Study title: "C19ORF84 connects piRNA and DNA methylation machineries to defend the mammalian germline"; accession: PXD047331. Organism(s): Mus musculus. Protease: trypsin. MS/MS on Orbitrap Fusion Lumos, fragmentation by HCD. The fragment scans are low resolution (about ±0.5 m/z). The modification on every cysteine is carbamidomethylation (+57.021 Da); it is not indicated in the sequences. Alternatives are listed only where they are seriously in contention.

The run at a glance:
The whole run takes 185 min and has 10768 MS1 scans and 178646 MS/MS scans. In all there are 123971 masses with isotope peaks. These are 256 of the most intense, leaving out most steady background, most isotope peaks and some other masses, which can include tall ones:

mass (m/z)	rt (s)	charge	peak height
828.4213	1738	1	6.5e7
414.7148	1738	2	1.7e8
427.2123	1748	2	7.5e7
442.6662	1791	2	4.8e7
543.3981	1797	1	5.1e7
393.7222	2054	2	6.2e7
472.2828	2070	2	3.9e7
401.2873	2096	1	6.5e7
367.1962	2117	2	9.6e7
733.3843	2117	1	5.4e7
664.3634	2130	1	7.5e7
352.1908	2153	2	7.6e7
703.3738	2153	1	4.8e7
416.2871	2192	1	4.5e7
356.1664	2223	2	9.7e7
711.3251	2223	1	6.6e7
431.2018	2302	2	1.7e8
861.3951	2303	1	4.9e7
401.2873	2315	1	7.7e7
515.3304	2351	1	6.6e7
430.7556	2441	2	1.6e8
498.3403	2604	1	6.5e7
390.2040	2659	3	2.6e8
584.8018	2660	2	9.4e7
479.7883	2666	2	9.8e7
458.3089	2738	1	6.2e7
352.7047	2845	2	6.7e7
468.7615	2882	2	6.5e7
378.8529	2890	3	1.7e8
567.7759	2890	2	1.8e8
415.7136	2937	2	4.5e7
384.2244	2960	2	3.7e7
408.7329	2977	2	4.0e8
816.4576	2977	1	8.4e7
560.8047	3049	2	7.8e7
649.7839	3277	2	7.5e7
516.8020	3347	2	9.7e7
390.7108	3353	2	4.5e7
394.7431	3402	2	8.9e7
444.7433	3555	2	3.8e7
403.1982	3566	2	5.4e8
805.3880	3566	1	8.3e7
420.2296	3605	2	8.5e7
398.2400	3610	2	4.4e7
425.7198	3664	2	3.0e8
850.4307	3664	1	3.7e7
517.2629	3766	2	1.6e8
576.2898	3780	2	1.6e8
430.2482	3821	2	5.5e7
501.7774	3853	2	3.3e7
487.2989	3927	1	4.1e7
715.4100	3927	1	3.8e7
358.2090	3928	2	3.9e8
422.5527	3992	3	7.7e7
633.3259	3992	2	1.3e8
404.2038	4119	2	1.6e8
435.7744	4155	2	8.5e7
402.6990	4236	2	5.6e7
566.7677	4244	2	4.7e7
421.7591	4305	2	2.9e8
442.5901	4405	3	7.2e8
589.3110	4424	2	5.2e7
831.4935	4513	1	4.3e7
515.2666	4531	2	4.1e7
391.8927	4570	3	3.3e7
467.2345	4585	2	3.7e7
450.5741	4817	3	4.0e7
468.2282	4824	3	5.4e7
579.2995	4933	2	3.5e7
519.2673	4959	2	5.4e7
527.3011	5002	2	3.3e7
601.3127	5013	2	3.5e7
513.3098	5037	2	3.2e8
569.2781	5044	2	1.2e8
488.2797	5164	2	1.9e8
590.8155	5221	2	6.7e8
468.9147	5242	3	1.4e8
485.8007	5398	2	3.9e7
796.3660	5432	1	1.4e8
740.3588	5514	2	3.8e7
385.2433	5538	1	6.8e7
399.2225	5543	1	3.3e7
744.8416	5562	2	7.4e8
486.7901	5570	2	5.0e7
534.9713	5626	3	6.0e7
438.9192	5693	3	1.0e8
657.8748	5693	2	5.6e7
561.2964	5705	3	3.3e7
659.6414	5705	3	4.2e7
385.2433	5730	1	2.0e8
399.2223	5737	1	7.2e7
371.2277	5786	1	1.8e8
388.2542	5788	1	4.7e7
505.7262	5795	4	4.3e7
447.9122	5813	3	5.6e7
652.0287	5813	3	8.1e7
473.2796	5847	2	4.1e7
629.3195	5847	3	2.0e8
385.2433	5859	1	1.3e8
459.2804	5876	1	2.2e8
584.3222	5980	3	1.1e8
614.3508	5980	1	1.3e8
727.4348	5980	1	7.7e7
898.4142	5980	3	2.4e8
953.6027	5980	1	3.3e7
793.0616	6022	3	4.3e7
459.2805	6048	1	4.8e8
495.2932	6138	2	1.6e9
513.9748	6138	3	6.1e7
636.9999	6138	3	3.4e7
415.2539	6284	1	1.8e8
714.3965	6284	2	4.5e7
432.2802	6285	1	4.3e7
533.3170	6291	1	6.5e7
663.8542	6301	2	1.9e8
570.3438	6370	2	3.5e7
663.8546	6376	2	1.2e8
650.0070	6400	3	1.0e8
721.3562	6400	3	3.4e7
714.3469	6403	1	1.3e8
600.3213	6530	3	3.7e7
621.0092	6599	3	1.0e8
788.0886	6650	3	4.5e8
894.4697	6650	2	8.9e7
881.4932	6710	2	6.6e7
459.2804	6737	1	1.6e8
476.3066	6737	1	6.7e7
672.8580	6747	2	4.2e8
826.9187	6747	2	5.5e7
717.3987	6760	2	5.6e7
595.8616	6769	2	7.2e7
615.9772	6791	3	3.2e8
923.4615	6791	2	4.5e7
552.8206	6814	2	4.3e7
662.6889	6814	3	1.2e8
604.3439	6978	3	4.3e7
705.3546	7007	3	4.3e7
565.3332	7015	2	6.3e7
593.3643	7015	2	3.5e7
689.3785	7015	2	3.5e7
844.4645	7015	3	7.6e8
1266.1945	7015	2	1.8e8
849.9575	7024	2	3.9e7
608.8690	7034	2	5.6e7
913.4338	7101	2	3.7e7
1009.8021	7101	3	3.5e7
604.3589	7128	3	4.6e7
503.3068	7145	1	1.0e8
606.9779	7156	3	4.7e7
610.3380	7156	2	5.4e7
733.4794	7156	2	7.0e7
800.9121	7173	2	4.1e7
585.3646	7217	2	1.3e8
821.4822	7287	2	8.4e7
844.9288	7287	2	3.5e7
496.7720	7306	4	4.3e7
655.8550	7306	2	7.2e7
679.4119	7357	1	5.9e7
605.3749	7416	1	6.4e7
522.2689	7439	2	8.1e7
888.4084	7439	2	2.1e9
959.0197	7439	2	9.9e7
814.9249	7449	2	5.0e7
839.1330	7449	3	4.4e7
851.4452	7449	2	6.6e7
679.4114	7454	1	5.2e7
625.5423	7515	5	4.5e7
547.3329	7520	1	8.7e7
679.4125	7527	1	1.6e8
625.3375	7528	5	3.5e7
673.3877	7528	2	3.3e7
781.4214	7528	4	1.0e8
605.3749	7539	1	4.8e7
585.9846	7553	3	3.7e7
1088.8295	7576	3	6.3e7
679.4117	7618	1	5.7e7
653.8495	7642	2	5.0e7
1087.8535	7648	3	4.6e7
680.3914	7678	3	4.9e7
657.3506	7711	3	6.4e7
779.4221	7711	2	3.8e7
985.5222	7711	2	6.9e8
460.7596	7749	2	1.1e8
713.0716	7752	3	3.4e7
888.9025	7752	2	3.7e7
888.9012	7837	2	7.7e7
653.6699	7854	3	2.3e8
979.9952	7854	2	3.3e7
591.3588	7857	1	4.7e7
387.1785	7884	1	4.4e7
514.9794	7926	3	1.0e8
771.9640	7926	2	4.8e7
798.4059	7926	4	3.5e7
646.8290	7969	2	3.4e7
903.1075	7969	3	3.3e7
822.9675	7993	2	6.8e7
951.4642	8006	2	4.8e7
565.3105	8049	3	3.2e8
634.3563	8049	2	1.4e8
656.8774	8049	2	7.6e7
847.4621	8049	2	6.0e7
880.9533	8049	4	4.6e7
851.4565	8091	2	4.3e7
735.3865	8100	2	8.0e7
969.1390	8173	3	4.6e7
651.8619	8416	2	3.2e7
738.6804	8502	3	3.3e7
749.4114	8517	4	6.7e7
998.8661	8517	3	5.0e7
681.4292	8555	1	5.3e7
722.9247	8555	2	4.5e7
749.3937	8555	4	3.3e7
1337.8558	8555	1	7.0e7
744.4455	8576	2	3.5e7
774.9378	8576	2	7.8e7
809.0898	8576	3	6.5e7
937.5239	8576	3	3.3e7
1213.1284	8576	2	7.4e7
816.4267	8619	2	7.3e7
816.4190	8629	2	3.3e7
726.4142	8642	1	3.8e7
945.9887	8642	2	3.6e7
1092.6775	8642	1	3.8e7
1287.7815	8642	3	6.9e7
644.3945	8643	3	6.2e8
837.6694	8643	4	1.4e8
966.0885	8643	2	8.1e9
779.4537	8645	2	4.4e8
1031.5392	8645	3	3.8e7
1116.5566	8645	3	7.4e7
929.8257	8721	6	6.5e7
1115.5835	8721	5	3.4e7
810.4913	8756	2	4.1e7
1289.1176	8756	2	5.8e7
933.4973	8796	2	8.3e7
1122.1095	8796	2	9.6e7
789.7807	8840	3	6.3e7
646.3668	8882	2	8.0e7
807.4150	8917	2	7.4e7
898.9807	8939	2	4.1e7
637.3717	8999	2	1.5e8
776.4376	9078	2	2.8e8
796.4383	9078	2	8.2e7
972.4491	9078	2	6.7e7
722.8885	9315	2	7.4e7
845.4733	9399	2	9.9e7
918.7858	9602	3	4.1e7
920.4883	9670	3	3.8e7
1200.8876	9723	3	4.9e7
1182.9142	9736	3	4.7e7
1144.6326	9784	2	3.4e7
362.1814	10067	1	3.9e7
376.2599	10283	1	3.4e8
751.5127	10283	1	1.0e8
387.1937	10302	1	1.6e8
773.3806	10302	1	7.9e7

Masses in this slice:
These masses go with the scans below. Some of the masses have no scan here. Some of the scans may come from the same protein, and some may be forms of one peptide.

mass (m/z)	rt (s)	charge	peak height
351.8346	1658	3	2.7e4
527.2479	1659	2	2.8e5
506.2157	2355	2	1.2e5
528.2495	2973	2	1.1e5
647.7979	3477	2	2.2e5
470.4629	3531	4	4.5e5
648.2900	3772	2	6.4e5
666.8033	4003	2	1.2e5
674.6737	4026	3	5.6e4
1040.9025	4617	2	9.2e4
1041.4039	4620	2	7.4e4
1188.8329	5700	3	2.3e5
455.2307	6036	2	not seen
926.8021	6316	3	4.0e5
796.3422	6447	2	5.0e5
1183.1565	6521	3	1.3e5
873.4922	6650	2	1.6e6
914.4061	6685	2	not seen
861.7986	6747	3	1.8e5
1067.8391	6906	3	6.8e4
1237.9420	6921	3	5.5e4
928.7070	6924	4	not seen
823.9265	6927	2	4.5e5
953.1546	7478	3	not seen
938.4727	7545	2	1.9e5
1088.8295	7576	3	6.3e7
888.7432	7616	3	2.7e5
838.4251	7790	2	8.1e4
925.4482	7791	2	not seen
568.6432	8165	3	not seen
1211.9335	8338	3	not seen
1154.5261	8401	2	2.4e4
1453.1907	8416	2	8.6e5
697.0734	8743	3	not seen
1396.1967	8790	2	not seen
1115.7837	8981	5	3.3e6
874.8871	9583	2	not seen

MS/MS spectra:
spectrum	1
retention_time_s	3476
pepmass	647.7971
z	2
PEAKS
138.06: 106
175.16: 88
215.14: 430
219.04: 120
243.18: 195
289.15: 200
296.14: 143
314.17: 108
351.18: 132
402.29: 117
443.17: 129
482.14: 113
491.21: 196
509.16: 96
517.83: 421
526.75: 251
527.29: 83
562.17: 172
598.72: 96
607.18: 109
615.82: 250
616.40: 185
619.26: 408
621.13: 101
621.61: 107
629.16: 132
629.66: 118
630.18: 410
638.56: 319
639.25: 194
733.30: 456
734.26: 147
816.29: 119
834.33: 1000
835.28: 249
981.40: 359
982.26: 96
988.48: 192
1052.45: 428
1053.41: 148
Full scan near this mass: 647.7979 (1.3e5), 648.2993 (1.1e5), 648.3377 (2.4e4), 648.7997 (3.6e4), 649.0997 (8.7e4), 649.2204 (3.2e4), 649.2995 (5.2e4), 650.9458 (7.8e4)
Top hit: EIAM[+15.9949]TNGCINR (prob. 99%)
Matched peaks: 175.16: y1, 215.14: a2, 243.18: b2, 289.15: y2, 296.14: b3-18, 314.17: b3, 402.29: y3, 443.17: b4-18, 491.21: y8^2, 517.83: y9-18^2, 526.75: y9^2, 562.17: y4 or b5, 619.26: y5, 638.56: precursor-18^2, 733.30: y6, 734.26: y6+i, 834.33: y7, 835.28: y7+i, 981.40: y8, 982.26: y8+i, 988.48: b9-18, 1052.45: y9, 1053.41: y9+i

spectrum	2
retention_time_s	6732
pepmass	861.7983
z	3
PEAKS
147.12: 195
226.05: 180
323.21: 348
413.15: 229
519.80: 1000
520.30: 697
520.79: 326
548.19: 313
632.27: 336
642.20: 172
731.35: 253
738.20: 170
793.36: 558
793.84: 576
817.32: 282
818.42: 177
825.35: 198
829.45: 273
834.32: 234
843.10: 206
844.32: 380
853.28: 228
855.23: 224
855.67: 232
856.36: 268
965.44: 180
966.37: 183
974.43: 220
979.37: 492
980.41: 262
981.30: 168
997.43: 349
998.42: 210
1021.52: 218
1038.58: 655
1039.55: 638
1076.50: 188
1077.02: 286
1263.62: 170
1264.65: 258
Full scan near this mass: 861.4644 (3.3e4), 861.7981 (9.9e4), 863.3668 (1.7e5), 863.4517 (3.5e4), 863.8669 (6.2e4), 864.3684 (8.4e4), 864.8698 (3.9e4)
Top hit: GAAAAAAGQAGTVPPGAPGAPPLPGM[+15.9949]AIVK selected as M+1 (prob. 65%) / GAAAAAAGQAGTVPPGAPGAPPLP[+15.9949]GMAIVK selected as M+1 (prob. 25%)
The doubt is over which residue is modified.
Matched peaks for the first candidate: 147.12: y1, 413.15: b6, 519.80: y10^2, 632.27: y13^2, 731.35: y7, 793.84: y17^2, 843.10: y18^2, 844.32: y8, 855.67: precursor-18^3, 979.37: b13-18, 997.43: b13, 998.42: b13+i, 1021.52: y22^2 or y10-17, 1038.58: y10, 1076.50: b14-18 or y24-18^2, 1263.62: y13

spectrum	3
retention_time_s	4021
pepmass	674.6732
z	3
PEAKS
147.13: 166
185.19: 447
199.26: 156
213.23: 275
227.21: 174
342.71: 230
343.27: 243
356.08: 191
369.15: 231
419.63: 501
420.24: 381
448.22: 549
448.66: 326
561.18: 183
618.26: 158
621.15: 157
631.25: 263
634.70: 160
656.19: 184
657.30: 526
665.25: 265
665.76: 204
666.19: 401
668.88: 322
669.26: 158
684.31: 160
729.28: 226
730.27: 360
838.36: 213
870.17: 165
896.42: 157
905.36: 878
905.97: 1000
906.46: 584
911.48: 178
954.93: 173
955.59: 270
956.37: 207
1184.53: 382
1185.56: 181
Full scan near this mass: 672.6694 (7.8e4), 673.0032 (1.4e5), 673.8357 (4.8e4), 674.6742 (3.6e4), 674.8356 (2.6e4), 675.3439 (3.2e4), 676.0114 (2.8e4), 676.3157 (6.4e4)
Top hit: IVAERPGTN[+0.9840]STGPGPM[+15.9949]APPR (prob. 65%)
Matched peaks: 185.19: a2 or y3^2, 213.23: b2, 342.71: y6^2, 369.15: y3, 419.63: y8^2, 448.22: y9^2, 666.19: y6-18 or b6, 668.88: precursor-18^3, 684.31: y6, 838.36: y8, 870.17: y17^2, 896.42: y18-18^2, 905.36: y18^2, 911.48: a9, 954.93: y19^2, 1184.53: b12, 1185.56: b12+i

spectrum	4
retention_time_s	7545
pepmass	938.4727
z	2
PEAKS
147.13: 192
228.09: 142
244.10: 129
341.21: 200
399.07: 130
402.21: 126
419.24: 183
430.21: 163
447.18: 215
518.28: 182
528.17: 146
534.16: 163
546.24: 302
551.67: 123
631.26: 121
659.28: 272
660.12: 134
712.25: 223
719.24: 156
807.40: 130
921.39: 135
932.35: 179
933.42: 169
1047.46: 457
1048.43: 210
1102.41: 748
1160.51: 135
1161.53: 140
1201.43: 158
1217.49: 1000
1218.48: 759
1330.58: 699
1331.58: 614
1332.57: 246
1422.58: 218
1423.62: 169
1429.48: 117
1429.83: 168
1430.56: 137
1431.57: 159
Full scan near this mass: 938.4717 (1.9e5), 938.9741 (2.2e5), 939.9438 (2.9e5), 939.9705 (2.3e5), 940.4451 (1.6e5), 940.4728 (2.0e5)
Top hit: FGGGGAVLGIDNVCELAAR (prob. 90%)
Matched peaks: 228.09: y2-18, 244.10: b3-18, 430.21: y4, 447.18: b6, 518.28: a7, 528.17: b7-18, 546.24: b7, 631.26: a8, 659.28: b8, 660.12: b8+i, 719.24: y6, 932.35: y8, 1047.46: y9, 1048.43: y9+i, 1160.51: y10, 1217.49: y11, 1218.48: y11+i, 1330.58: y12, 1331.58: y12+i, 1429.48: b15-17, 1429.83: y13

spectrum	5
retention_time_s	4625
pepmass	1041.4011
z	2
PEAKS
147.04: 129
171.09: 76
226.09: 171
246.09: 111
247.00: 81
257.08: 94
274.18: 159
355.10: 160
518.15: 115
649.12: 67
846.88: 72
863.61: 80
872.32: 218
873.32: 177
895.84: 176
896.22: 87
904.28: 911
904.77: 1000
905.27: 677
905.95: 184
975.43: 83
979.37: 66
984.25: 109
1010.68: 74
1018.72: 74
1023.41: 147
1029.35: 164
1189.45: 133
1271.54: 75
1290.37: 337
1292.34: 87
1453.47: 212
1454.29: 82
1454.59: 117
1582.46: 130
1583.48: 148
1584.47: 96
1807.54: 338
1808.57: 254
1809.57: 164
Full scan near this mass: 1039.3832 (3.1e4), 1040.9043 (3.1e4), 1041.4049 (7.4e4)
Top hit: ICPQEYTCCTTEM[+15.9949]EDK selected as M+1 (prob. 99%)
Matched peaks: 147.04: y1, 246.09: a2, 257.08: b2-17, 274.18: b2, 649.12: y5-18, 846.88: y13-18^2, 904.77: y14^2, 975.43: y15-18^2, 984.25: y15^2, 1029.35: y8, 1189.45: y9, 1290.37: y10, 1453.47: y11, 1454.29: y11+i, 1582.46: y12, 1583.48: y12+i, 1807.54: y14, 1808.57: y14+i

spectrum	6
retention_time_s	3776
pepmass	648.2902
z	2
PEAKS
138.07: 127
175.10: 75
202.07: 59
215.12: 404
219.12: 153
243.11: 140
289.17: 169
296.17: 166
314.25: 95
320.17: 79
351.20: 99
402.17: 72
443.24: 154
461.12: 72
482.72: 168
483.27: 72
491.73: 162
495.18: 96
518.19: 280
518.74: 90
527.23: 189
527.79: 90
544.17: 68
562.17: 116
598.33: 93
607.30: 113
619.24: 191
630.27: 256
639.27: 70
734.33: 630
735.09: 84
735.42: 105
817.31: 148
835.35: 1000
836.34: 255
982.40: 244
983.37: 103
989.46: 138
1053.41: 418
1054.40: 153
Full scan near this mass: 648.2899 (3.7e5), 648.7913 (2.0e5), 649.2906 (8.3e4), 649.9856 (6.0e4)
Compared with scan 1, this peptide measures about 0.99 Da heavier. The peaks in common include that scan's b2, b3, y1, y2, y3, y5 and y9^2.
Top hit: EIAM[+15.9949]TN[+0.9840]GCINR (prob. 99%)
Matched peaks: 175.10: y1, 215.12: a2, 243.11: b2, 289.17: y2, 296.17: b3-18, 314.25: b3, 402.17: y3, 443.24: b4-18, 461.12: b4, 482.72: y8-18^2, 491.73: y8^2, 518.19: y9-18^2, 527.23: y9^2, 562.17: y4 or b5, 619.24: y5, 639.27: precursor-18^2, 734.33: y6, 817.31: y7-18, 835.35: y7, 836.34: y7+i, 982.40: y8, 983.37: y8+i, 989.46: b9-18, 1053.41: y9, 1054.40: y9+i

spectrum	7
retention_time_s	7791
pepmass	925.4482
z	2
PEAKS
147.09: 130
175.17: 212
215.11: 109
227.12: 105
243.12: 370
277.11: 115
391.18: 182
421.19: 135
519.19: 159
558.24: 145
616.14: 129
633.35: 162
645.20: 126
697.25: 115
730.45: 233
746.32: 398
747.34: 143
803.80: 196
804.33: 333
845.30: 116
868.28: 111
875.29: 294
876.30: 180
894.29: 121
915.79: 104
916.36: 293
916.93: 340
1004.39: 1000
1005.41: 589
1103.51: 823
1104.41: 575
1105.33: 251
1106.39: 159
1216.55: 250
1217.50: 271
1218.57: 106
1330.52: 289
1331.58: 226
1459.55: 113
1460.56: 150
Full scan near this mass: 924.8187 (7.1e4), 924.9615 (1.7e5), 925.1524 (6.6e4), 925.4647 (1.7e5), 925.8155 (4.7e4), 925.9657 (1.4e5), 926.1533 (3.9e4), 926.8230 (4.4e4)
Top hit: LEFENLVEETSHFVR selected as M+1 (prob. 25%) / LEFEN[+0.9840]LVEETSHFVR (prob. 20%)
Either deamidation, or the instrument picked a heavier isotope.
Matched peaks for the first candidate: 175.17: y1, 215.11: a2, 243.12: b2, 421.19: y3, 519.19: b4, 558.24: y4, 616.14: b5-17, 633.35: b5, 645.20: y5, 730.45: y12^2, 746.32: y6 or b6, 804.33: y13^2, 845.30: b7, 868.28: y14^2, 875.29: y7, 876.30: y7+i, 915.79: precursor-18^2, 916.93: precursor-17^2, 1004.39: y8, 1005.41: y8+i, 1103.51: y9, 1104.41: y9+i, 1216.55: y10, 1330.52: y11, 1331.58: y11+i, 1459.55: y12

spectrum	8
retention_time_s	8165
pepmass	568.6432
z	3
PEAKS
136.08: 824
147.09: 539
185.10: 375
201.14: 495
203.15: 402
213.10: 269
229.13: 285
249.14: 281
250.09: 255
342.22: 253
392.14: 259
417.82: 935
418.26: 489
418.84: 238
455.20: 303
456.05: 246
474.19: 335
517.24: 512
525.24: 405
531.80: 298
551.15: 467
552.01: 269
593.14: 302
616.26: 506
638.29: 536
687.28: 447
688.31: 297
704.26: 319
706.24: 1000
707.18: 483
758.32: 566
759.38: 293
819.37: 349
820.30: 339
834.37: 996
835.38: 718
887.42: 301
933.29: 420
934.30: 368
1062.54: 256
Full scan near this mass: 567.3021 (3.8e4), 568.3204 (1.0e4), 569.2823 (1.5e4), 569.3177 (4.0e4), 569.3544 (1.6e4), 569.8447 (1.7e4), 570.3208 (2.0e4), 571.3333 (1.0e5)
Top hit: VLSTSTDLEAAVADALK (prob. 99%)
Matched peaks: 147.09: y1, 185.10: a2, 213.10: b2, 474.19: b9^2, 517.24: y5, 616.26: y6, 687.28: y7, 704.26: b7, 758.32: y8, 759.38: y8+i, 887.42: y9

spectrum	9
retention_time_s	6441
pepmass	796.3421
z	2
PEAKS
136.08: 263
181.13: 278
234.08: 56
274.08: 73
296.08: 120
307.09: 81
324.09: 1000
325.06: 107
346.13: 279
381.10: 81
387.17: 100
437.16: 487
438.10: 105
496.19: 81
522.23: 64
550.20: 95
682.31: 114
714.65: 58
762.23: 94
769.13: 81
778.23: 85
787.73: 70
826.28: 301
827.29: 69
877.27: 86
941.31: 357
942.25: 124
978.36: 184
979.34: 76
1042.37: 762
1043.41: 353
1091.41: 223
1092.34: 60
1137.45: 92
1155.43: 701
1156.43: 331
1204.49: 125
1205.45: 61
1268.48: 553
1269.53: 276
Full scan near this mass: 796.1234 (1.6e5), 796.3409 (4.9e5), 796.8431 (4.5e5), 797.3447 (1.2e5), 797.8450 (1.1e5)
Top hit: YCILTDGSWDM[+15.9949]SK (prob. 99%)
Matched peaks: 234.08: y2, 296.08: a2, 324.09: b2, 381.10: y3, 437.16: b3, 438.10: b3+i, 496.19: y4, 522.23: a4, 550.20: b4, 682.31: y5, 714.65: y12^2, 769.13: y6, 826.28: y7, 827.29: y7+i, 941.31: y8, 942.25: y8+i, 1042.37: y9, 1043.41: y9+i, 1137.45: y10-18, 1155.43: y10, 1156.43: y10+i, 1268.48: y11, 1269.53: y11+i

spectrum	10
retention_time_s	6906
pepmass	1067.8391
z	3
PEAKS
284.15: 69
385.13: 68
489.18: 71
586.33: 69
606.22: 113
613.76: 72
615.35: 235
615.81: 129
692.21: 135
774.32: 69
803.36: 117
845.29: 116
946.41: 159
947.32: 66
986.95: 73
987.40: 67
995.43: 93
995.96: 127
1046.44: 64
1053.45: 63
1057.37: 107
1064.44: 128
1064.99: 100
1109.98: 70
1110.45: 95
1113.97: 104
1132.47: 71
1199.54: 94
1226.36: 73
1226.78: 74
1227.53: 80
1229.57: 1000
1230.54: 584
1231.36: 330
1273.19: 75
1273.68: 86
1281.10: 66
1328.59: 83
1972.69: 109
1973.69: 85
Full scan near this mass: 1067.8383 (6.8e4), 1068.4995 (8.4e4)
Top hit: SSM[+15.9949]YSQEEVLGKEPEYVPWTATSGPSGIR (prob. 90%)
Matched peaks: 586.33: y6, 615.35: y12^2, 774.32: y8, 845.29: y9, 946.41: y10, 947.32: y10+i, 986.95: b17^2, 1057.37: b9, 1064.44: y20-17^2 or y20-18^2, 1113.97: y21-17^2 or y21-18^2, 1132.47: y11, 1199.54: a11, 1227.53: b11, 1229.57: y12, 1230.54: y12+i, 1328.59: y13, 1972.69: b17, 1973.69: b17+i

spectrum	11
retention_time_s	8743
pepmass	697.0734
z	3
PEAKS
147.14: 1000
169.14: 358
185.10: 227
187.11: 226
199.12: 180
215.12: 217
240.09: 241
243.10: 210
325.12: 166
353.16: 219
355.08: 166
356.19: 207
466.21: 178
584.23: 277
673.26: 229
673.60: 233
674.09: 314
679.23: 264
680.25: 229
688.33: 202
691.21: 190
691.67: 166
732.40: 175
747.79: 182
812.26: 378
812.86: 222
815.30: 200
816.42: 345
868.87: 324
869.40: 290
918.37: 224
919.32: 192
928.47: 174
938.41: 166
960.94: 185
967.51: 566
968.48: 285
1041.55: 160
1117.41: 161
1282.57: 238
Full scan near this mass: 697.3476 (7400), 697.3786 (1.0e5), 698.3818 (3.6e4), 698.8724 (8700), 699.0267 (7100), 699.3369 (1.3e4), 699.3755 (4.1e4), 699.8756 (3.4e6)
Top hit: APALLEIVDTVGAEHLVTLK (prob. 90%)
Matched peaks: 147.14: y1, 169.14: b2, 240.09: b3, 243.10: y2-17, 353.16: b4, 356.19: y10^3 or y6^2, 466.21: b5, 584.23: y11^2, 673.60: y19^3, 747.79: y14^2, 812.26: y15^2, 815.30: b16^2, 868.87: y16^2, 960.94: y18^2, 967.51: y9, 968.48: y9+i, 1282.57: y12

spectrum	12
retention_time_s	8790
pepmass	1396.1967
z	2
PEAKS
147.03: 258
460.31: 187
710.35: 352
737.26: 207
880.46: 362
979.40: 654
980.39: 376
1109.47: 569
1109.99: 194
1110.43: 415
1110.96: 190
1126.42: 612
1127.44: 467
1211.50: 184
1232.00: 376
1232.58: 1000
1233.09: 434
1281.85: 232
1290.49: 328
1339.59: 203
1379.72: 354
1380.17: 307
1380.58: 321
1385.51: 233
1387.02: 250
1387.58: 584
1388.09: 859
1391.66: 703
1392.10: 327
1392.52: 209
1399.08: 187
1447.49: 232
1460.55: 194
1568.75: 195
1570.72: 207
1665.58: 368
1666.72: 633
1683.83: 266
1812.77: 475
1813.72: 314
Top hit: DNVPFHGLVFPCSVLGAEDNYTLVK (prob. 99%)
Matched peaks: 147.03: y1, 460.31: y4, 710.35: b6, 737.26: y6, 880.46: b8, 979.40: b9, 980.39: b9+i, 1109.47: y10, 1109.99: y20^2, 1126.42: b10, 1127.44: b10+i, 1232.58: y22^2, 1281.85: y23^2, 1387.58: precursor-18^2, 1388.09: precursor-17^2, 1568.75: y14, 1665.58: y15, 1812.77: y16, 1813.72: y16+i

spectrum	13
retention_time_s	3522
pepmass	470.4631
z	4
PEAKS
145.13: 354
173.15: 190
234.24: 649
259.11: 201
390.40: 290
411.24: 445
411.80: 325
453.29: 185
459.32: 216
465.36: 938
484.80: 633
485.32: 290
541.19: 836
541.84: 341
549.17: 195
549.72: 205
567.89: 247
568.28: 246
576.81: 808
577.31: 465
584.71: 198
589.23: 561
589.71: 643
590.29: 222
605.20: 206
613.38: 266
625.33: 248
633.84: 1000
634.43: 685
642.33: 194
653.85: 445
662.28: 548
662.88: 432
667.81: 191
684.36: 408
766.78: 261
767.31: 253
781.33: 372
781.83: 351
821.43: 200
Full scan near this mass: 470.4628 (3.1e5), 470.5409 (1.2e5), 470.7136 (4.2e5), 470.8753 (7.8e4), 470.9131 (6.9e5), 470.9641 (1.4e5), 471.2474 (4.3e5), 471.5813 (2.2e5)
Top hit: LGM[+15.9949]DYDGRPHSGLDDSK (prob. 90%)
Matched peaks: 234.24: y2, 390.40: y11^3, 568.28: a5, 577.31: y5, 584.71: y11^2, 634.43: y6, 642.33: y12^2, 781.33: y14^2

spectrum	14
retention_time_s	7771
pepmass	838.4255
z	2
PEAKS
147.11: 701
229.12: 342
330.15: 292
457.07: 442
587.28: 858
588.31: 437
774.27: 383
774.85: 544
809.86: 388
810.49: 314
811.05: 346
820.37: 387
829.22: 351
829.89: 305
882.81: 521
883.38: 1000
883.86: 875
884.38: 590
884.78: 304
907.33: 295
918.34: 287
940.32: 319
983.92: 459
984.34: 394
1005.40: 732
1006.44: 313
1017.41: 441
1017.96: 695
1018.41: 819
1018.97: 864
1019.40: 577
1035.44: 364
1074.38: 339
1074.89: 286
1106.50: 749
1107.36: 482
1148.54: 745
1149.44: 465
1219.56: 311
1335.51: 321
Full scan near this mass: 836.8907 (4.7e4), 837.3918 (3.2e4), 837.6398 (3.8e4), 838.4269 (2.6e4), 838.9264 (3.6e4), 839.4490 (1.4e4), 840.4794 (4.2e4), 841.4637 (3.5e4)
Top hit: LDLDLTSDSQ[+0.9840]PPVFK (prob. 90%)
Matched peaks: 147.11: y1, 229.12: b2, 457.07: b4, 587.28: y5, 588.31: y5+i, 829.22: precursor-18^2, 918.34: y8, 1005.40: y9, 1006.44: y9+i, 1106.50: y10, 1107.36: y10+i, 1219.56: y11

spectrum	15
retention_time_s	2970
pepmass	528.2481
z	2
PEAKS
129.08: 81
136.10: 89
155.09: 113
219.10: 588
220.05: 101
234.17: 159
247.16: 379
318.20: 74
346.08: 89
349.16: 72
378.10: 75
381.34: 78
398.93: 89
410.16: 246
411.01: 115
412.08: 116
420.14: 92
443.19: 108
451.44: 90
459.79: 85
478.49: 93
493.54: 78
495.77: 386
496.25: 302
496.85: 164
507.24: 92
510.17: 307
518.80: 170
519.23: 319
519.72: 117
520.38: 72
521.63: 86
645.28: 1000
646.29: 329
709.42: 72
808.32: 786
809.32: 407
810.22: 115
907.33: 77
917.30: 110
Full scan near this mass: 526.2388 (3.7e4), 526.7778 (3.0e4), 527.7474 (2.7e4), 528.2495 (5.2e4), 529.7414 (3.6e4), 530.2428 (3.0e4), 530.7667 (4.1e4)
Top hit: M[+15.9949]VYPQADSK selected as M+1 (prob. 99%)
Matched peaks: 129.08: y1-18, 136.10: immonium Y, 219.10: a2, 234.17: y2, 247.16: b2, 349.16: y3, 410.16: b3, 420.14: y4, 507.24: b4, 518.80: precursor-18^2, 645.28: y6, 646.29: y6+i, 808.32: y7, 809.32: y7+i, 907.33: y8

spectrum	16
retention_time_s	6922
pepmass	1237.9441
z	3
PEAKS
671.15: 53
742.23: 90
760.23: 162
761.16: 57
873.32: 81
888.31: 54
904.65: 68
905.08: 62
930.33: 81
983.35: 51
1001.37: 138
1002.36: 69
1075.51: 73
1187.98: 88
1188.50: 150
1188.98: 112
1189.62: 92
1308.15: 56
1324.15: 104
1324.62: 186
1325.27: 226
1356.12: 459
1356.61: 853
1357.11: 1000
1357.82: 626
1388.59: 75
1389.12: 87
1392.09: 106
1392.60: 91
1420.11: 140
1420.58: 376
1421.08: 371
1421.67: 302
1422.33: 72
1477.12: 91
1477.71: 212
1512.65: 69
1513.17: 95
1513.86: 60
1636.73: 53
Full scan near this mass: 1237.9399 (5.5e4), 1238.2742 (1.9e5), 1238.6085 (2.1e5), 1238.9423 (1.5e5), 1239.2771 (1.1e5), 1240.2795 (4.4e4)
Top hit: EEETEAAIGAPPAAPEGPETKPVLM[+15.9949]PLTEGPGAEGPR (prob. 90%)
Matched peaks: 671.15: b6-18, 742.23: b7-18, 760.23: b7, 761.16: b7+i, 873.32: b8, 904.65: y27^3, 930.33: b9, 983.35: b10-18, 1001.37: b10, 1002.36: b10+i, 1188.50: y23^2, 1308.15: y26^2, 1356.61: y27^2, 1392.09: y28^2, 1420.58: y29^2, 1422.33: b28^2, 1477.12: y30^2, 1477.71: b29-18^2, 1512.65: y31^2, 1636.73: y16

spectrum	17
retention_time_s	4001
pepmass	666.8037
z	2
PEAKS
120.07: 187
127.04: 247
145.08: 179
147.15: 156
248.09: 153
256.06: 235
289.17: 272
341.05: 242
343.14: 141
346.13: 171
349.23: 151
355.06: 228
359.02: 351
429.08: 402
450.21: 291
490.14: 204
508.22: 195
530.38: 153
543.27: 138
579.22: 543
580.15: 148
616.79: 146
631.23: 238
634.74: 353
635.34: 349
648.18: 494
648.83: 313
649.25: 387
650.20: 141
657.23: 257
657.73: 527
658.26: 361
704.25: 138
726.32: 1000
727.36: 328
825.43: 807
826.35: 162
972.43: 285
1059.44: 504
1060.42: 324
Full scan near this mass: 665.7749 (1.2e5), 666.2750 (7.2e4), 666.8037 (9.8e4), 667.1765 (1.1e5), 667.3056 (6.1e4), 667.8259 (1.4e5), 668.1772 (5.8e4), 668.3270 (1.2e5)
Top hit: GSESM[+15.9949]VFETTTK (prob. 99%)
Matched peaks: 120.07: immonium F, 127.04: b2-18, 145.08: b2, 147.15: y1, 248.09: y2, 256.06: b3-18, 343.14: b4-18, 349.23: y3, 450.21: y4, 490.14: b5-18, 508.22: b5, 530.38: y9^2, 579.22: y5, 580.15: y5+i, 657.73: precursor-18^2, 726.32: y6, 727.36: y6+i, 825.43: y7, 826.35: y7+i, 972.43: y8, 1059.44: y9, 1060.42: y9+i

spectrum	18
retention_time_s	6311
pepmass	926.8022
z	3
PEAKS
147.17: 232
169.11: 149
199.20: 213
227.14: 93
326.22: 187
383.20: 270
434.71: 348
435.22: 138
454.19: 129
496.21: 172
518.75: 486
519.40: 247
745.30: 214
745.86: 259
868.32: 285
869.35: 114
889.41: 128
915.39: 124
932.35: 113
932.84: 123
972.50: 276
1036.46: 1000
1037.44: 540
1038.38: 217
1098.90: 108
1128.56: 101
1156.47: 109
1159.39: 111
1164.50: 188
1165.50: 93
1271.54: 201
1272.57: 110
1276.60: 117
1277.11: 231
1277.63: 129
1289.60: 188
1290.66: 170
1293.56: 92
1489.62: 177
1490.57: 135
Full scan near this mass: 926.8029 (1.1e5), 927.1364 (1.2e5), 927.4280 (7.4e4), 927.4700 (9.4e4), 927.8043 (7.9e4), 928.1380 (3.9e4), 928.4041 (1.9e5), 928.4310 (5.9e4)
Top hit: ILGGQLM[+15.9949]SVSSSLPVEGAPAPQM[+15.9949]PHSR (prob. 90%)
Matched peaks: 199.20: a2, 227.14: b2, 434.71: y7^2, 496.21: y4, 518.75: y9^2, 745.86: y14^2, 868.32: y7, 869.35: y7+i, 889.41: y17^2 or y26^3, 915.39: b9, 932.84: y18^2, 1036.46: y9, 1037.44: y9+i, 1098.90: y21^2, 1164.50: y11, 1165.50: y11+i, 1277.11: y25^2, 1289.60: b13, 1290.66: b13+i, 1293.56: y12, 1489.62: y14, 1490.57: y14+i

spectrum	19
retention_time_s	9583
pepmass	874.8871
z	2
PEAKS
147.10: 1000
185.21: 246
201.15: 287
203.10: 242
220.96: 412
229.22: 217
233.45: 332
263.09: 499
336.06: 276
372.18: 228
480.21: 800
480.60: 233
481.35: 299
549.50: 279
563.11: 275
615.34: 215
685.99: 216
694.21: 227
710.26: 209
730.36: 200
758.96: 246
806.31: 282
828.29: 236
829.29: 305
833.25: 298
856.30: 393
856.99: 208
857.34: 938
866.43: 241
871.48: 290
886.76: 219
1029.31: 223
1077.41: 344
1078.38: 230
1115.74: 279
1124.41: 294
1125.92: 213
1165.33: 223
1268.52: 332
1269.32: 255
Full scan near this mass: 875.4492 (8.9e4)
Top hit: DM[+15.9949]LLSGSTFNWPYGSG selected as M+1 (prob. 55%)
Matched peaks: 203.10: y3-17, 263.09: b2, 480.21: y5, 615.34: b6-18, 1115.74: y10, 1268.52: b11, 1269.32: b11+i

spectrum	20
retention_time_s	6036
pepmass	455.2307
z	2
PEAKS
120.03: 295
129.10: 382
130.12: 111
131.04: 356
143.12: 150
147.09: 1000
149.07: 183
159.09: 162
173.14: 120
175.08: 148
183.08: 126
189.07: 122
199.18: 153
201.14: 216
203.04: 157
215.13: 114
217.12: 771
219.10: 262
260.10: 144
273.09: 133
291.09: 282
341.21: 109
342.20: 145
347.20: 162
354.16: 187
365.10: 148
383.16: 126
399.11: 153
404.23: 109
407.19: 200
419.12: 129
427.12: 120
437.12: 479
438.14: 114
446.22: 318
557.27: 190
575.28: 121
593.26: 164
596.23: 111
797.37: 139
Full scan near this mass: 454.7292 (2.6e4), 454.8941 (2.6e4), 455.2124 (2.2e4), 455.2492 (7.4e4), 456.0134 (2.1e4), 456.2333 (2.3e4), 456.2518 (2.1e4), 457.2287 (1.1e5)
Top hit: unknown

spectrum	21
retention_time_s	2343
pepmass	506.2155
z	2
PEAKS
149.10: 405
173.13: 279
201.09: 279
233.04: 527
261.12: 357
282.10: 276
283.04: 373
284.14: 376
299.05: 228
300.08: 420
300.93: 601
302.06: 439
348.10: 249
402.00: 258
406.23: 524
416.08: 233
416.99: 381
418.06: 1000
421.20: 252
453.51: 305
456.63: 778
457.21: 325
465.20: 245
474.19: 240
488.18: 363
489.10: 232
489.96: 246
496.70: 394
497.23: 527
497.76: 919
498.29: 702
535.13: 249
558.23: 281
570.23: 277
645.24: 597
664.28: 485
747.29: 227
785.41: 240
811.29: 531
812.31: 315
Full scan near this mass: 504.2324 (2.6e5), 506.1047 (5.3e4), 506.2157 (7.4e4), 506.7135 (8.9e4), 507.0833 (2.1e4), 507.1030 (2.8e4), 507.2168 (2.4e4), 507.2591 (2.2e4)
Top hit: VTM[+15.9949]EEACR (prob. 99%)
Matched peaks: 173.13: a2, 201.09: b2, 348.10: b3, 406.23: y3, 456.63: y7^2, 497.23: precursor-18^2, 535.13: y4, 664.28: y5, 811.29: y6, 812.31: y6+i

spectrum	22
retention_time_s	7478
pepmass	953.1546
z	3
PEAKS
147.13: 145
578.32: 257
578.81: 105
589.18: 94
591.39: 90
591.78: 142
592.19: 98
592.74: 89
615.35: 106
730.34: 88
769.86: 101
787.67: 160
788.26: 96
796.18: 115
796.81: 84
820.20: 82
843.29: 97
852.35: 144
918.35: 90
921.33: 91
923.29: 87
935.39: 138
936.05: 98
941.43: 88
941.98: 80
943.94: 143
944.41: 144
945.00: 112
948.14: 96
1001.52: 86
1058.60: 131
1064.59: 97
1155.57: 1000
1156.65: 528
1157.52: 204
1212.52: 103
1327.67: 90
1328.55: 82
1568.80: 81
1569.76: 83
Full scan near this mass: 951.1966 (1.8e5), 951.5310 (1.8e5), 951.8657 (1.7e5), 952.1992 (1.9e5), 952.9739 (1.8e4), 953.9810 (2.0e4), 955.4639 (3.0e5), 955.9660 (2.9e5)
Top hit: PLHQLATDSTFSM[+15.9949]EQPGGTLDLTLIR (prob. 90%)
Matched peaks: 578.32: y11^2, 589.18: b5, 615.35: y5, 730.34: y6, 787.67: b14^2, 852.35: b15^2, 935.39: a9, 944.41: y8, 948.14: y17^2, 1001.52: y9, 1058.60: y10, 1064.59: b20^2 or b10, 1155.57: y11, 1156.65: y11+i

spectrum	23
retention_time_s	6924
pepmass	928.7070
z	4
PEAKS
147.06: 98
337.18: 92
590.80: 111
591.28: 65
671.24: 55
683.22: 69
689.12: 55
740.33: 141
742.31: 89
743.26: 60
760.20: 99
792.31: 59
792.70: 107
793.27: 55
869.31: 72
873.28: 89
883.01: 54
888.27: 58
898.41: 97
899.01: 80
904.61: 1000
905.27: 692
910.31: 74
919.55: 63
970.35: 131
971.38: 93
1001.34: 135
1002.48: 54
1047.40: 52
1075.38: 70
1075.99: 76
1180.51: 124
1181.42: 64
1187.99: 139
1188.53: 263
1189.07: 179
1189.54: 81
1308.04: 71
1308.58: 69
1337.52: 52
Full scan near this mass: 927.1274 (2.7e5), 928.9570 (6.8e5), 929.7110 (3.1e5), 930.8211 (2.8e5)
Same neutral mass as scan 16, at another charge and at about the same time. The peaks in common include scan 16's b7, b8, b10, y23^2, y26^2 and y27^3.
Top hit: EEETEAAIGAPPAAPEGPETKPVLM[+15.9949]PLTEGPGAEGPR (prob. 90%)
Matched peaks: 590.80: y12^2, 671.24: b6-18, 683.22: y7, 689.12: b6, 740.33: y8, 742.31: b7-18, 760.20: b7, 792.70: y23^3, 869.31: y9, 873.28: b8, 883.01: y17^2, 898.41: y27-18^3, 904.61: y27^3, 970.35: y10, 971.38: y10+i, 1001.34: b10, 1002.48: b10+i, 1180.51: y12, 1181.42: y12+i, 1188.53: y23^2, 1308.04: y26^2, 1337.52: b14

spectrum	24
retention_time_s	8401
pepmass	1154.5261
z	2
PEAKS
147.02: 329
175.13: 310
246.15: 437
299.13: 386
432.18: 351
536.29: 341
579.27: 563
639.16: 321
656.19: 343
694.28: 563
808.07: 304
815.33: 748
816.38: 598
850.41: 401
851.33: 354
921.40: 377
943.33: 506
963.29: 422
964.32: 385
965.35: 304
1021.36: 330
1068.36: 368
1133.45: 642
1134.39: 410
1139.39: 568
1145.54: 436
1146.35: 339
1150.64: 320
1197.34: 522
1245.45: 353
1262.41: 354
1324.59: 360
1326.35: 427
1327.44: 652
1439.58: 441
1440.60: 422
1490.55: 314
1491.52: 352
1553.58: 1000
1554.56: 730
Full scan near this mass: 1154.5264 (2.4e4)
Top hit: YYTGGNVNLEEM[+15.9949]LNDFWAR (prob. 99%)
Matched peaks: 175.13: y1, 246.15: y2, 299.13: a2, 432.18: y3, 579.27: y4, 639.16: b6-17, 656.19: b6, 694.28: y5, 808.07: y6, 921.40: y7, 1068.36: y8, 1145.54: precursor-18^2, 1197.34: y9, 1326.35: y10, 1439.58: y11, 1440.60: y11+i, 1553.58: y12, 1554.56: y12+i

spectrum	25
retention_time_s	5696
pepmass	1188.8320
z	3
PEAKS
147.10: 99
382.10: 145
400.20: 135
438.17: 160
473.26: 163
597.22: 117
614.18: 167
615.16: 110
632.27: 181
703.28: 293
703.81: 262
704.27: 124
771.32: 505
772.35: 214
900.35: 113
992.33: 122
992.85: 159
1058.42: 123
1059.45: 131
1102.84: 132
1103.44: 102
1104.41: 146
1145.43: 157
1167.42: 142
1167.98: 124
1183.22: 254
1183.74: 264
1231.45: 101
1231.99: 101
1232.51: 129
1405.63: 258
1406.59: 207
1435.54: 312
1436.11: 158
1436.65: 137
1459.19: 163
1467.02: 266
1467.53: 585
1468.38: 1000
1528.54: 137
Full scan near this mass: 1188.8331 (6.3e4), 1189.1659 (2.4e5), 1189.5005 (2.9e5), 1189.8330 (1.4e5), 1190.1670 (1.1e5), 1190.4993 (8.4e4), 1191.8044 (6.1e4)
Top hit: QGSGSSQPM[+15.9949]EVQEGYGFGSDDPYSSAEPHVSGM[+15.9949]K (prob. 90%)
Matched peaks: 147.10: y1, 400.20: b5-17, 438.17: y4, 614.18: b7-18, 632.27: b7, 703.28: y13^2, 771.32: y7, 772.35: y7+i, 900.35: y8, 992.85: y19^2, 1058.42: y10, 1102.84: y21^2, 1104.41: b11, 1145.43: y11, 1167.42: y22^2, 1231.45: y23^2, 1232.51: b12, 1405.63: y13, 1406.59: y13+i, 1467.53: y27^2

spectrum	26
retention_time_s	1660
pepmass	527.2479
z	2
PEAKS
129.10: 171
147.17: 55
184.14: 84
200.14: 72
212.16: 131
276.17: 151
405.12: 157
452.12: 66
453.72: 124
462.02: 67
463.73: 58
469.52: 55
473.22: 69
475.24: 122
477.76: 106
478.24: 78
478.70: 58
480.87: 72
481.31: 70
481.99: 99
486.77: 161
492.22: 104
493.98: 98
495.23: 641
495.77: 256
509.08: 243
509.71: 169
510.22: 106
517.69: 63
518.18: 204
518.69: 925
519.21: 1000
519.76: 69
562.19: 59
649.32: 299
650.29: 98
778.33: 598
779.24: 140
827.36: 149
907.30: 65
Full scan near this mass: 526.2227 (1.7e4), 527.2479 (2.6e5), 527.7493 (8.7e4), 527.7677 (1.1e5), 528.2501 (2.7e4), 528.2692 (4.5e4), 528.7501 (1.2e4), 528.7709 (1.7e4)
Top hit: M[+15.9949]KESSPSGSK (prob. 99%)
Matched peaks: 129.10: y1-18, 147.17: y1, 276.17: b2, 405.12: b3, 453.72: y9^2, 475.24: y5, 492.22: b4, 518.69: precursor-18^2, 519.21: precursor-17^2, 649.32: y7, 650.29: y7+i, 778.33: y8, 779.24: y8+i, 907.30: b9

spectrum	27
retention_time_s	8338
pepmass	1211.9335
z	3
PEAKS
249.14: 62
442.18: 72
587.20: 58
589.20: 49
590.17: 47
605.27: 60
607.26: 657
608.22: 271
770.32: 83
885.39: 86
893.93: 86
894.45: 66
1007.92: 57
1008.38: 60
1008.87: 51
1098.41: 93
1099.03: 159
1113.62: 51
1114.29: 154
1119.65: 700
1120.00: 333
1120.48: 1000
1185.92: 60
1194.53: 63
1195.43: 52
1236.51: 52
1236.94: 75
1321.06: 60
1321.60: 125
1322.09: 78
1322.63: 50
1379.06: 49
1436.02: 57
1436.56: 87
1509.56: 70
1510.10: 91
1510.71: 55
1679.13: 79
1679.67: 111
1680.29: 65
Top hit: YLPEIM[+15.9949]NDGLTNQIN[+0.9840]NPEVEVDITRPDTFIR (prob. 25%) / YLPEIM[+15.9949]NDGLTNQINN[+0.9840]PEVEVDITRPDTFIR (prob. 20%) / YLPEIM[+15.9949]NDGLTN[+0.9840]QINNPEVEVDITRPDTFIR (prob. 10%) / YLPEIM[+15.9949]NDGLTNQ[+0.9840]INNPEVEVDITRPDTFIR (prob. 10%)
The doubt is over which residue is modified.
Matched peaks for the first candidate: 249.14: a2, 885.39: y15-18^2 or y15-17^2, 893.93: y15^2, 1008.38: y17^2, 1114.29: y29-18^3 or y29-17^3, 1120.00: y29^3, 1185.92: y20^2, 1236.94: y21^2, 1321.60: y23^2, 1379.06: y24^2, 1436.56: y25^2, 1510.10: y26^2, 1679.67: y29^2

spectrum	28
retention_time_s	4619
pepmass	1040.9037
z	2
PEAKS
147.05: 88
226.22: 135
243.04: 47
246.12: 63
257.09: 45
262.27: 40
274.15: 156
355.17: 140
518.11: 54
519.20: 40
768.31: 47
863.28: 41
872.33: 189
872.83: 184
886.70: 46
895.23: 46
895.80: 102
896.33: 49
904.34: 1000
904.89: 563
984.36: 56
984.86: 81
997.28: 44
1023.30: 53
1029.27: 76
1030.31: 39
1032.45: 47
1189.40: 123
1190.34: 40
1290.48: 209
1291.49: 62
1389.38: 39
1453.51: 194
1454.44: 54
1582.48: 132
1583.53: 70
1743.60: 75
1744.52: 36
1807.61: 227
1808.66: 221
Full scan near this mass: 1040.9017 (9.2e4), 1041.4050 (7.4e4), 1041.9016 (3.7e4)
Top hit: ICPQEYTCCTTEM[+15.9949]EDK (prob. 99%)
Matched peaks: 147.05: y1, 246.12: a2, 257.09: b2-17, 262.27: y2, 274.15: b2, 768.31: y6, 895.23: y14-18^2, 904.34: y14^2, 984.86: y15^2, 1029.27: y8, 1030.31: y8+i, 1189.40: y9, 1190.34: y9+i, 1290.48: y10, 1291.49: y10+i, 1453.51: y11, 1454.44: y11+i, 1582.48: y12, 1583.53: y12+i, 1807.61: y14, 1808.66: y14+i

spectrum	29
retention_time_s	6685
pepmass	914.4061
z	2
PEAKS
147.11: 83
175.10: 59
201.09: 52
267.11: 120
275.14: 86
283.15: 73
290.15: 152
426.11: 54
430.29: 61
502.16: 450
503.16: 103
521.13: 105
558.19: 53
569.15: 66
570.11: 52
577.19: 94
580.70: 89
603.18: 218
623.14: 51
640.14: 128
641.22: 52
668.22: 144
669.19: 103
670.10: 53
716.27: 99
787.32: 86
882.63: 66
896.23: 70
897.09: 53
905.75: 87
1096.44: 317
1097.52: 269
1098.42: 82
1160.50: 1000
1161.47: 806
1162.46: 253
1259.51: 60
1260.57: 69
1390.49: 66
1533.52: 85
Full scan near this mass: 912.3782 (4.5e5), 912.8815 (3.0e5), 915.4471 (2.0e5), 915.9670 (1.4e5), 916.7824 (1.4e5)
Top hit: FFGGCVPEM[+15.9949]ALTPDDR (prob. 99%)
Matched peaks: 175.10: y1, 267.11: a2, 290.15: y2, 502.16: y4, 503.16: y4+i, 569.15: b5, 580.70: y10^2, 603.18: y5, 640.14: a6, 668.22: b6, 716.27: y6, 787.32: y7, 1160.50: y10, 1161.47: y10+i, 1259.51: y11, 1533.52: y14

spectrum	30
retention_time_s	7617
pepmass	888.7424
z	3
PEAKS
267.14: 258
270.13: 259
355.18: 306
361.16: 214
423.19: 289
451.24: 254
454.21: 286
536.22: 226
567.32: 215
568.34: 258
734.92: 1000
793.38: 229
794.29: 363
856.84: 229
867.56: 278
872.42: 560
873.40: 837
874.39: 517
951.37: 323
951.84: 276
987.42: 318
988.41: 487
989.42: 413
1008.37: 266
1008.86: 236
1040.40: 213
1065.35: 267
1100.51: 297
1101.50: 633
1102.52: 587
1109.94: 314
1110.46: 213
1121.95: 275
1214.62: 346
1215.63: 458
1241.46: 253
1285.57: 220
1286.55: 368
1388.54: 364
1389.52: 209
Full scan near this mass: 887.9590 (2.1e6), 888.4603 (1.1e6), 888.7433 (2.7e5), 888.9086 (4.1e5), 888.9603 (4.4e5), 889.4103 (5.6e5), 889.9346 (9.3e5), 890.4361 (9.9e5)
Top hit: M[+15.9949]FQLINPQYHFSEDYLECVSK (prob. 90%)
Matched peaks: 267.14: a2, 423.19: b3, 536.22: b4, 951.37: y15^2, 988.41: b8, 1008.37: y16^2, 1065.35: y17^2, 1121.95: y18^2

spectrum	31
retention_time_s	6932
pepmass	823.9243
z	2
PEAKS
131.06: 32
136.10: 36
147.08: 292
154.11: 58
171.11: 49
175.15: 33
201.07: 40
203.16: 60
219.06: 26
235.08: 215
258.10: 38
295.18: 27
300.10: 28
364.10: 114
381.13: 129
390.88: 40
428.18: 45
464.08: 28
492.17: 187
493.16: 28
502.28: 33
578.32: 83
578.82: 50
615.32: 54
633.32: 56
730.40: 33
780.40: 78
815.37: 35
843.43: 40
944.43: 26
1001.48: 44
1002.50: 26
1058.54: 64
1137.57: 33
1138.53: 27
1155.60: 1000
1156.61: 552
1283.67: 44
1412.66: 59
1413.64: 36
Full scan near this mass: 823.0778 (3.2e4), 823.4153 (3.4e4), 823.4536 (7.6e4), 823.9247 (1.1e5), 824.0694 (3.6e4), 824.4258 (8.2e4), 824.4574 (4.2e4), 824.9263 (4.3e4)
Compared with scan 22, this peptide measures about 1210.61 Da lighter. Recurring here: that scan's y5, y6, y8, y9, y10, y11 and y11^2.
Top hit: SM[+15.9949]EQPGGTLDLTLIR (prob. 99%)
Matched peaks: 175.15: y1, 235.08: b2, 364.10: b3, 464.08: a4, 492.17: b4, 493.16: b4+i, 502.28: y4, 578.32: y11^2, 615.32: y5, 633.32: y12-18^2, 730.40: y6, 780.40: y14^2, 843.43: y7, 944.43: y8, 1001.48: y9, 1002.50: y9+i, 1058.54: y10, 1137.57: y11-18, 1155.60: y11, 1156.61: y11+i, 1283.67: y12, 1412.66: y13, 1413.64: y13+i

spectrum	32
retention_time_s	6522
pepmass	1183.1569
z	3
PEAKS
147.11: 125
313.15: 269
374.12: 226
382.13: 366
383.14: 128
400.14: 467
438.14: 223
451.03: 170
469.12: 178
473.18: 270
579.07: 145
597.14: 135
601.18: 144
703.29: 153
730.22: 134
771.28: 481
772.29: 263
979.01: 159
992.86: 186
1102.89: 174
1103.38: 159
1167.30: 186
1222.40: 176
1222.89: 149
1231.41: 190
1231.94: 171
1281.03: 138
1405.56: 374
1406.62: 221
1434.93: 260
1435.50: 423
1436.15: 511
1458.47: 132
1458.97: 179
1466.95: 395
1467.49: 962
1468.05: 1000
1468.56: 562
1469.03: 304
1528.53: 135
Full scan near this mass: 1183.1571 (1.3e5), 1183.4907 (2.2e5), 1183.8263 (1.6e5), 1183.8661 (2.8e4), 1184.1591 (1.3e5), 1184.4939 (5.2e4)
Relative to scan 25, the neutral mass is about 17.03 Da lighter. The peaks in common include that scan's y7, y13, y13^2, y19^2, y21^2, y22^2, y23^2 and y27^2.
Top hit: [-17.0265]-QGSGSSQPM[+15.9949]EVQEGYGFGSDDPYSSAEPHVSGM[+15.9949]K (prob. 90%)
Matched peaks: 147.11: y1, 313.15: b4, 382.13: b5-18, 383.14: b5-18+i, 400.14: b5, 438.14: y4, 469.12: b6-18, 597.14: b7-18, 703.29: y13^2, 771.28: y7, 772.29: y7+i, 992.86: y19^2, 1102.89: y21^2, 1167.30: y22^2, 1222.40: y23-17^2 or y23-18^2, 1231.41: y23^2, 1281.03: y24^2, 1405.56: y13, 1406.62: y13+i, 1467.49: y27^2

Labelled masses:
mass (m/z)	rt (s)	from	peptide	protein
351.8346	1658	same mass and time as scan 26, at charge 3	M[+15.9949]KESSPSGSK	Chchd3
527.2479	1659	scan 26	M[+15.9949]KESSPSGSK	Chchd3
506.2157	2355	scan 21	VTM[+15.9949]EEACR	Pcyt1a
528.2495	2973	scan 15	M[+15.9949]VYPQADSK selected as M+1	Nup133
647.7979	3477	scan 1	EIAM[+15.9949]TNGCINR	Eri1
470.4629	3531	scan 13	LGM[+15.9949]DYDGRPHSGLDDSK	Eri1
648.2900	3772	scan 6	EIAM[+15.9949]TN[+0.9840]GCINR	Eri1
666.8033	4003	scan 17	GSESM[+15.9949]VFETTTK	Nup133
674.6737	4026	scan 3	IVAERPGTN[+0.9840]STGPGPM[+15.9949]APPR (uncertain)	Trim28, if the peptide is right
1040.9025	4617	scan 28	ICPQEYTCCTTEM[+15.9949]EDK	Gpc6
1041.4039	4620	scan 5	ICPQEYTCCTTEM[+15.9949]EDK selected as M+1	Gpc6
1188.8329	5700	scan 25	QGSGSSQPM[+15.9949]EVQEGYGFGSDDPYSSAEPHVSGM[+15.9949]K	Trim28
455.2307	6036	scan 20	unassigned	-
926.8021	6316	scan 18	ILGGQLM[+15.9949]SVSSSLPVEGAPAPQM[+15.9949]PHSR	Eri1
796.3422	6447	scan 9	YCILTDGSWDM[+15.9949]SK	Eri1
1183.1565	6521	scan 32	[-17.0265]-QGSGSSQPM[+15.9949]EVQEGYGFGSDDPYSSAEPHVSGM[+15.9949]K	Trim28
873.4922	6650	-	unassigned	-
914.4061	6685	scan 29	FFGGCVPEM[+15.9949]ALTPDDR	Mars1
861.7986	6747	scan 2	GAAAAAAGQAGTVPPGAPGAPPLPGM[+15.9949]AIVK selected as M+1 (site uncertain)	Trim28
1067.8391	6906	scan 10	SSM[+15.9949]YSQEEVLGKEPEYVPWTATSGPSGIR	Nup133
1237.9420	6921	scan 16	EEETEAAIGAPPAAPEGPETKPVLM[+15.9949]PLTEGPGAEGPR	Trim28
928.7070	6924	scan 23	EEETEAAIGAPPAAPEGPETKPVLM[+15.9949]PLTEGPGAEGPR	Trim28
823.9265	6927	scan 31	SM[+15.9949]EQPGGTLDLTLIR	Trim28
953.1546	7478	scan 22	PLHQLATDSTFSM[+15.9949]EQPGGTLDLTLIR	Trim28
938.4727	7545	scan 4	FGGGGAVLGIDNVCELAAR	Nr2f6
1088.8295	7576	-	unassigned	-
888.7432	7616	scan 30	M[+15.9949]FQLINPQYHFSEDYLECVSK	Gpc6
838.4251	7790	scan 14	LDLDLTSDSQ[+0.9840]PPVFK	Trim28
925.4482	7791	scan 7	LEFENLVEETSHFVR selected as M+1 (only a guess)	Gpc6, if the peptide is right
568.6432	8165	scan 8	VLSTSTDLEAAVADALK	Clasp1
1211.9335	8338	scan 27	YLPEIM[+15.9949]NDGLTNQIN[+0.9840]NPEVEVDITRPDTFIR (only a guess)	Gpc6, if the peptide is right
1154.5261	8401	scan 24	YYTGGNVNLEEM[+15.9949]LNDFWAR	Gpc6
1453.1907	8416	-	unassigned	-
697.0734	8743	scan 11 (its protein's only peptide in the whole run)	APALLEIVDTVGAEHLVTLK	Gm266 (rests on one peptide)
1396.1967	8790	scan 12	DNVPFHGLVFPCSVLGAEDNYTLVK	Mars1
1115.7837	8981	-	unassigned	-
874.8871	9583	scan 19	DM[+15.9949]LLSGSTFNWPYGSG selected as M+1 (uncertain)	Nr2f6, if the peptide is right

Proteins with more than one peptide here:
- Scans 1, 6, 9, 13 and 18: 4 peptides of 3'-5' exoribonuclease 1 (Eri1, Q7TMF2). These scans cover residues 64-74, 221-233, 280-296 and 318-344 of its 345 residues.
- Scans 2, 14, 16, 22, 23, 25, 31 and 32: 6 peptides of Transcription intermediary factor 1-beta (Trim28, Q62318). These scans cover residues 436-469, 493-507, 525-591 and 719-744 of its 834 residues. Scan 3 may belong here too.
- Scans 5, 24, 28 and 30: 3 peptides of Glypican-6 (Gpc6, Q9R087). These scans cover residues 59-74, 149-167 and 172-192 of its 555 residues. Scans 7 and 27 may belong here too.
- Scans 10, 15 and 17: 3 peptides of Nuclear pore complex protein Nup133 (Nup133, Q8R0G9). These scans cover residues 497-508, 746-774 and 787-795 of its 1155 residues.
- Scans 12 and 29: 2 peptides of Methionine--tRNA ligase, cytoplasmic (Mars1, Q68FL6). These scans cover residues 557-581 and 666-681 of its 902 residues.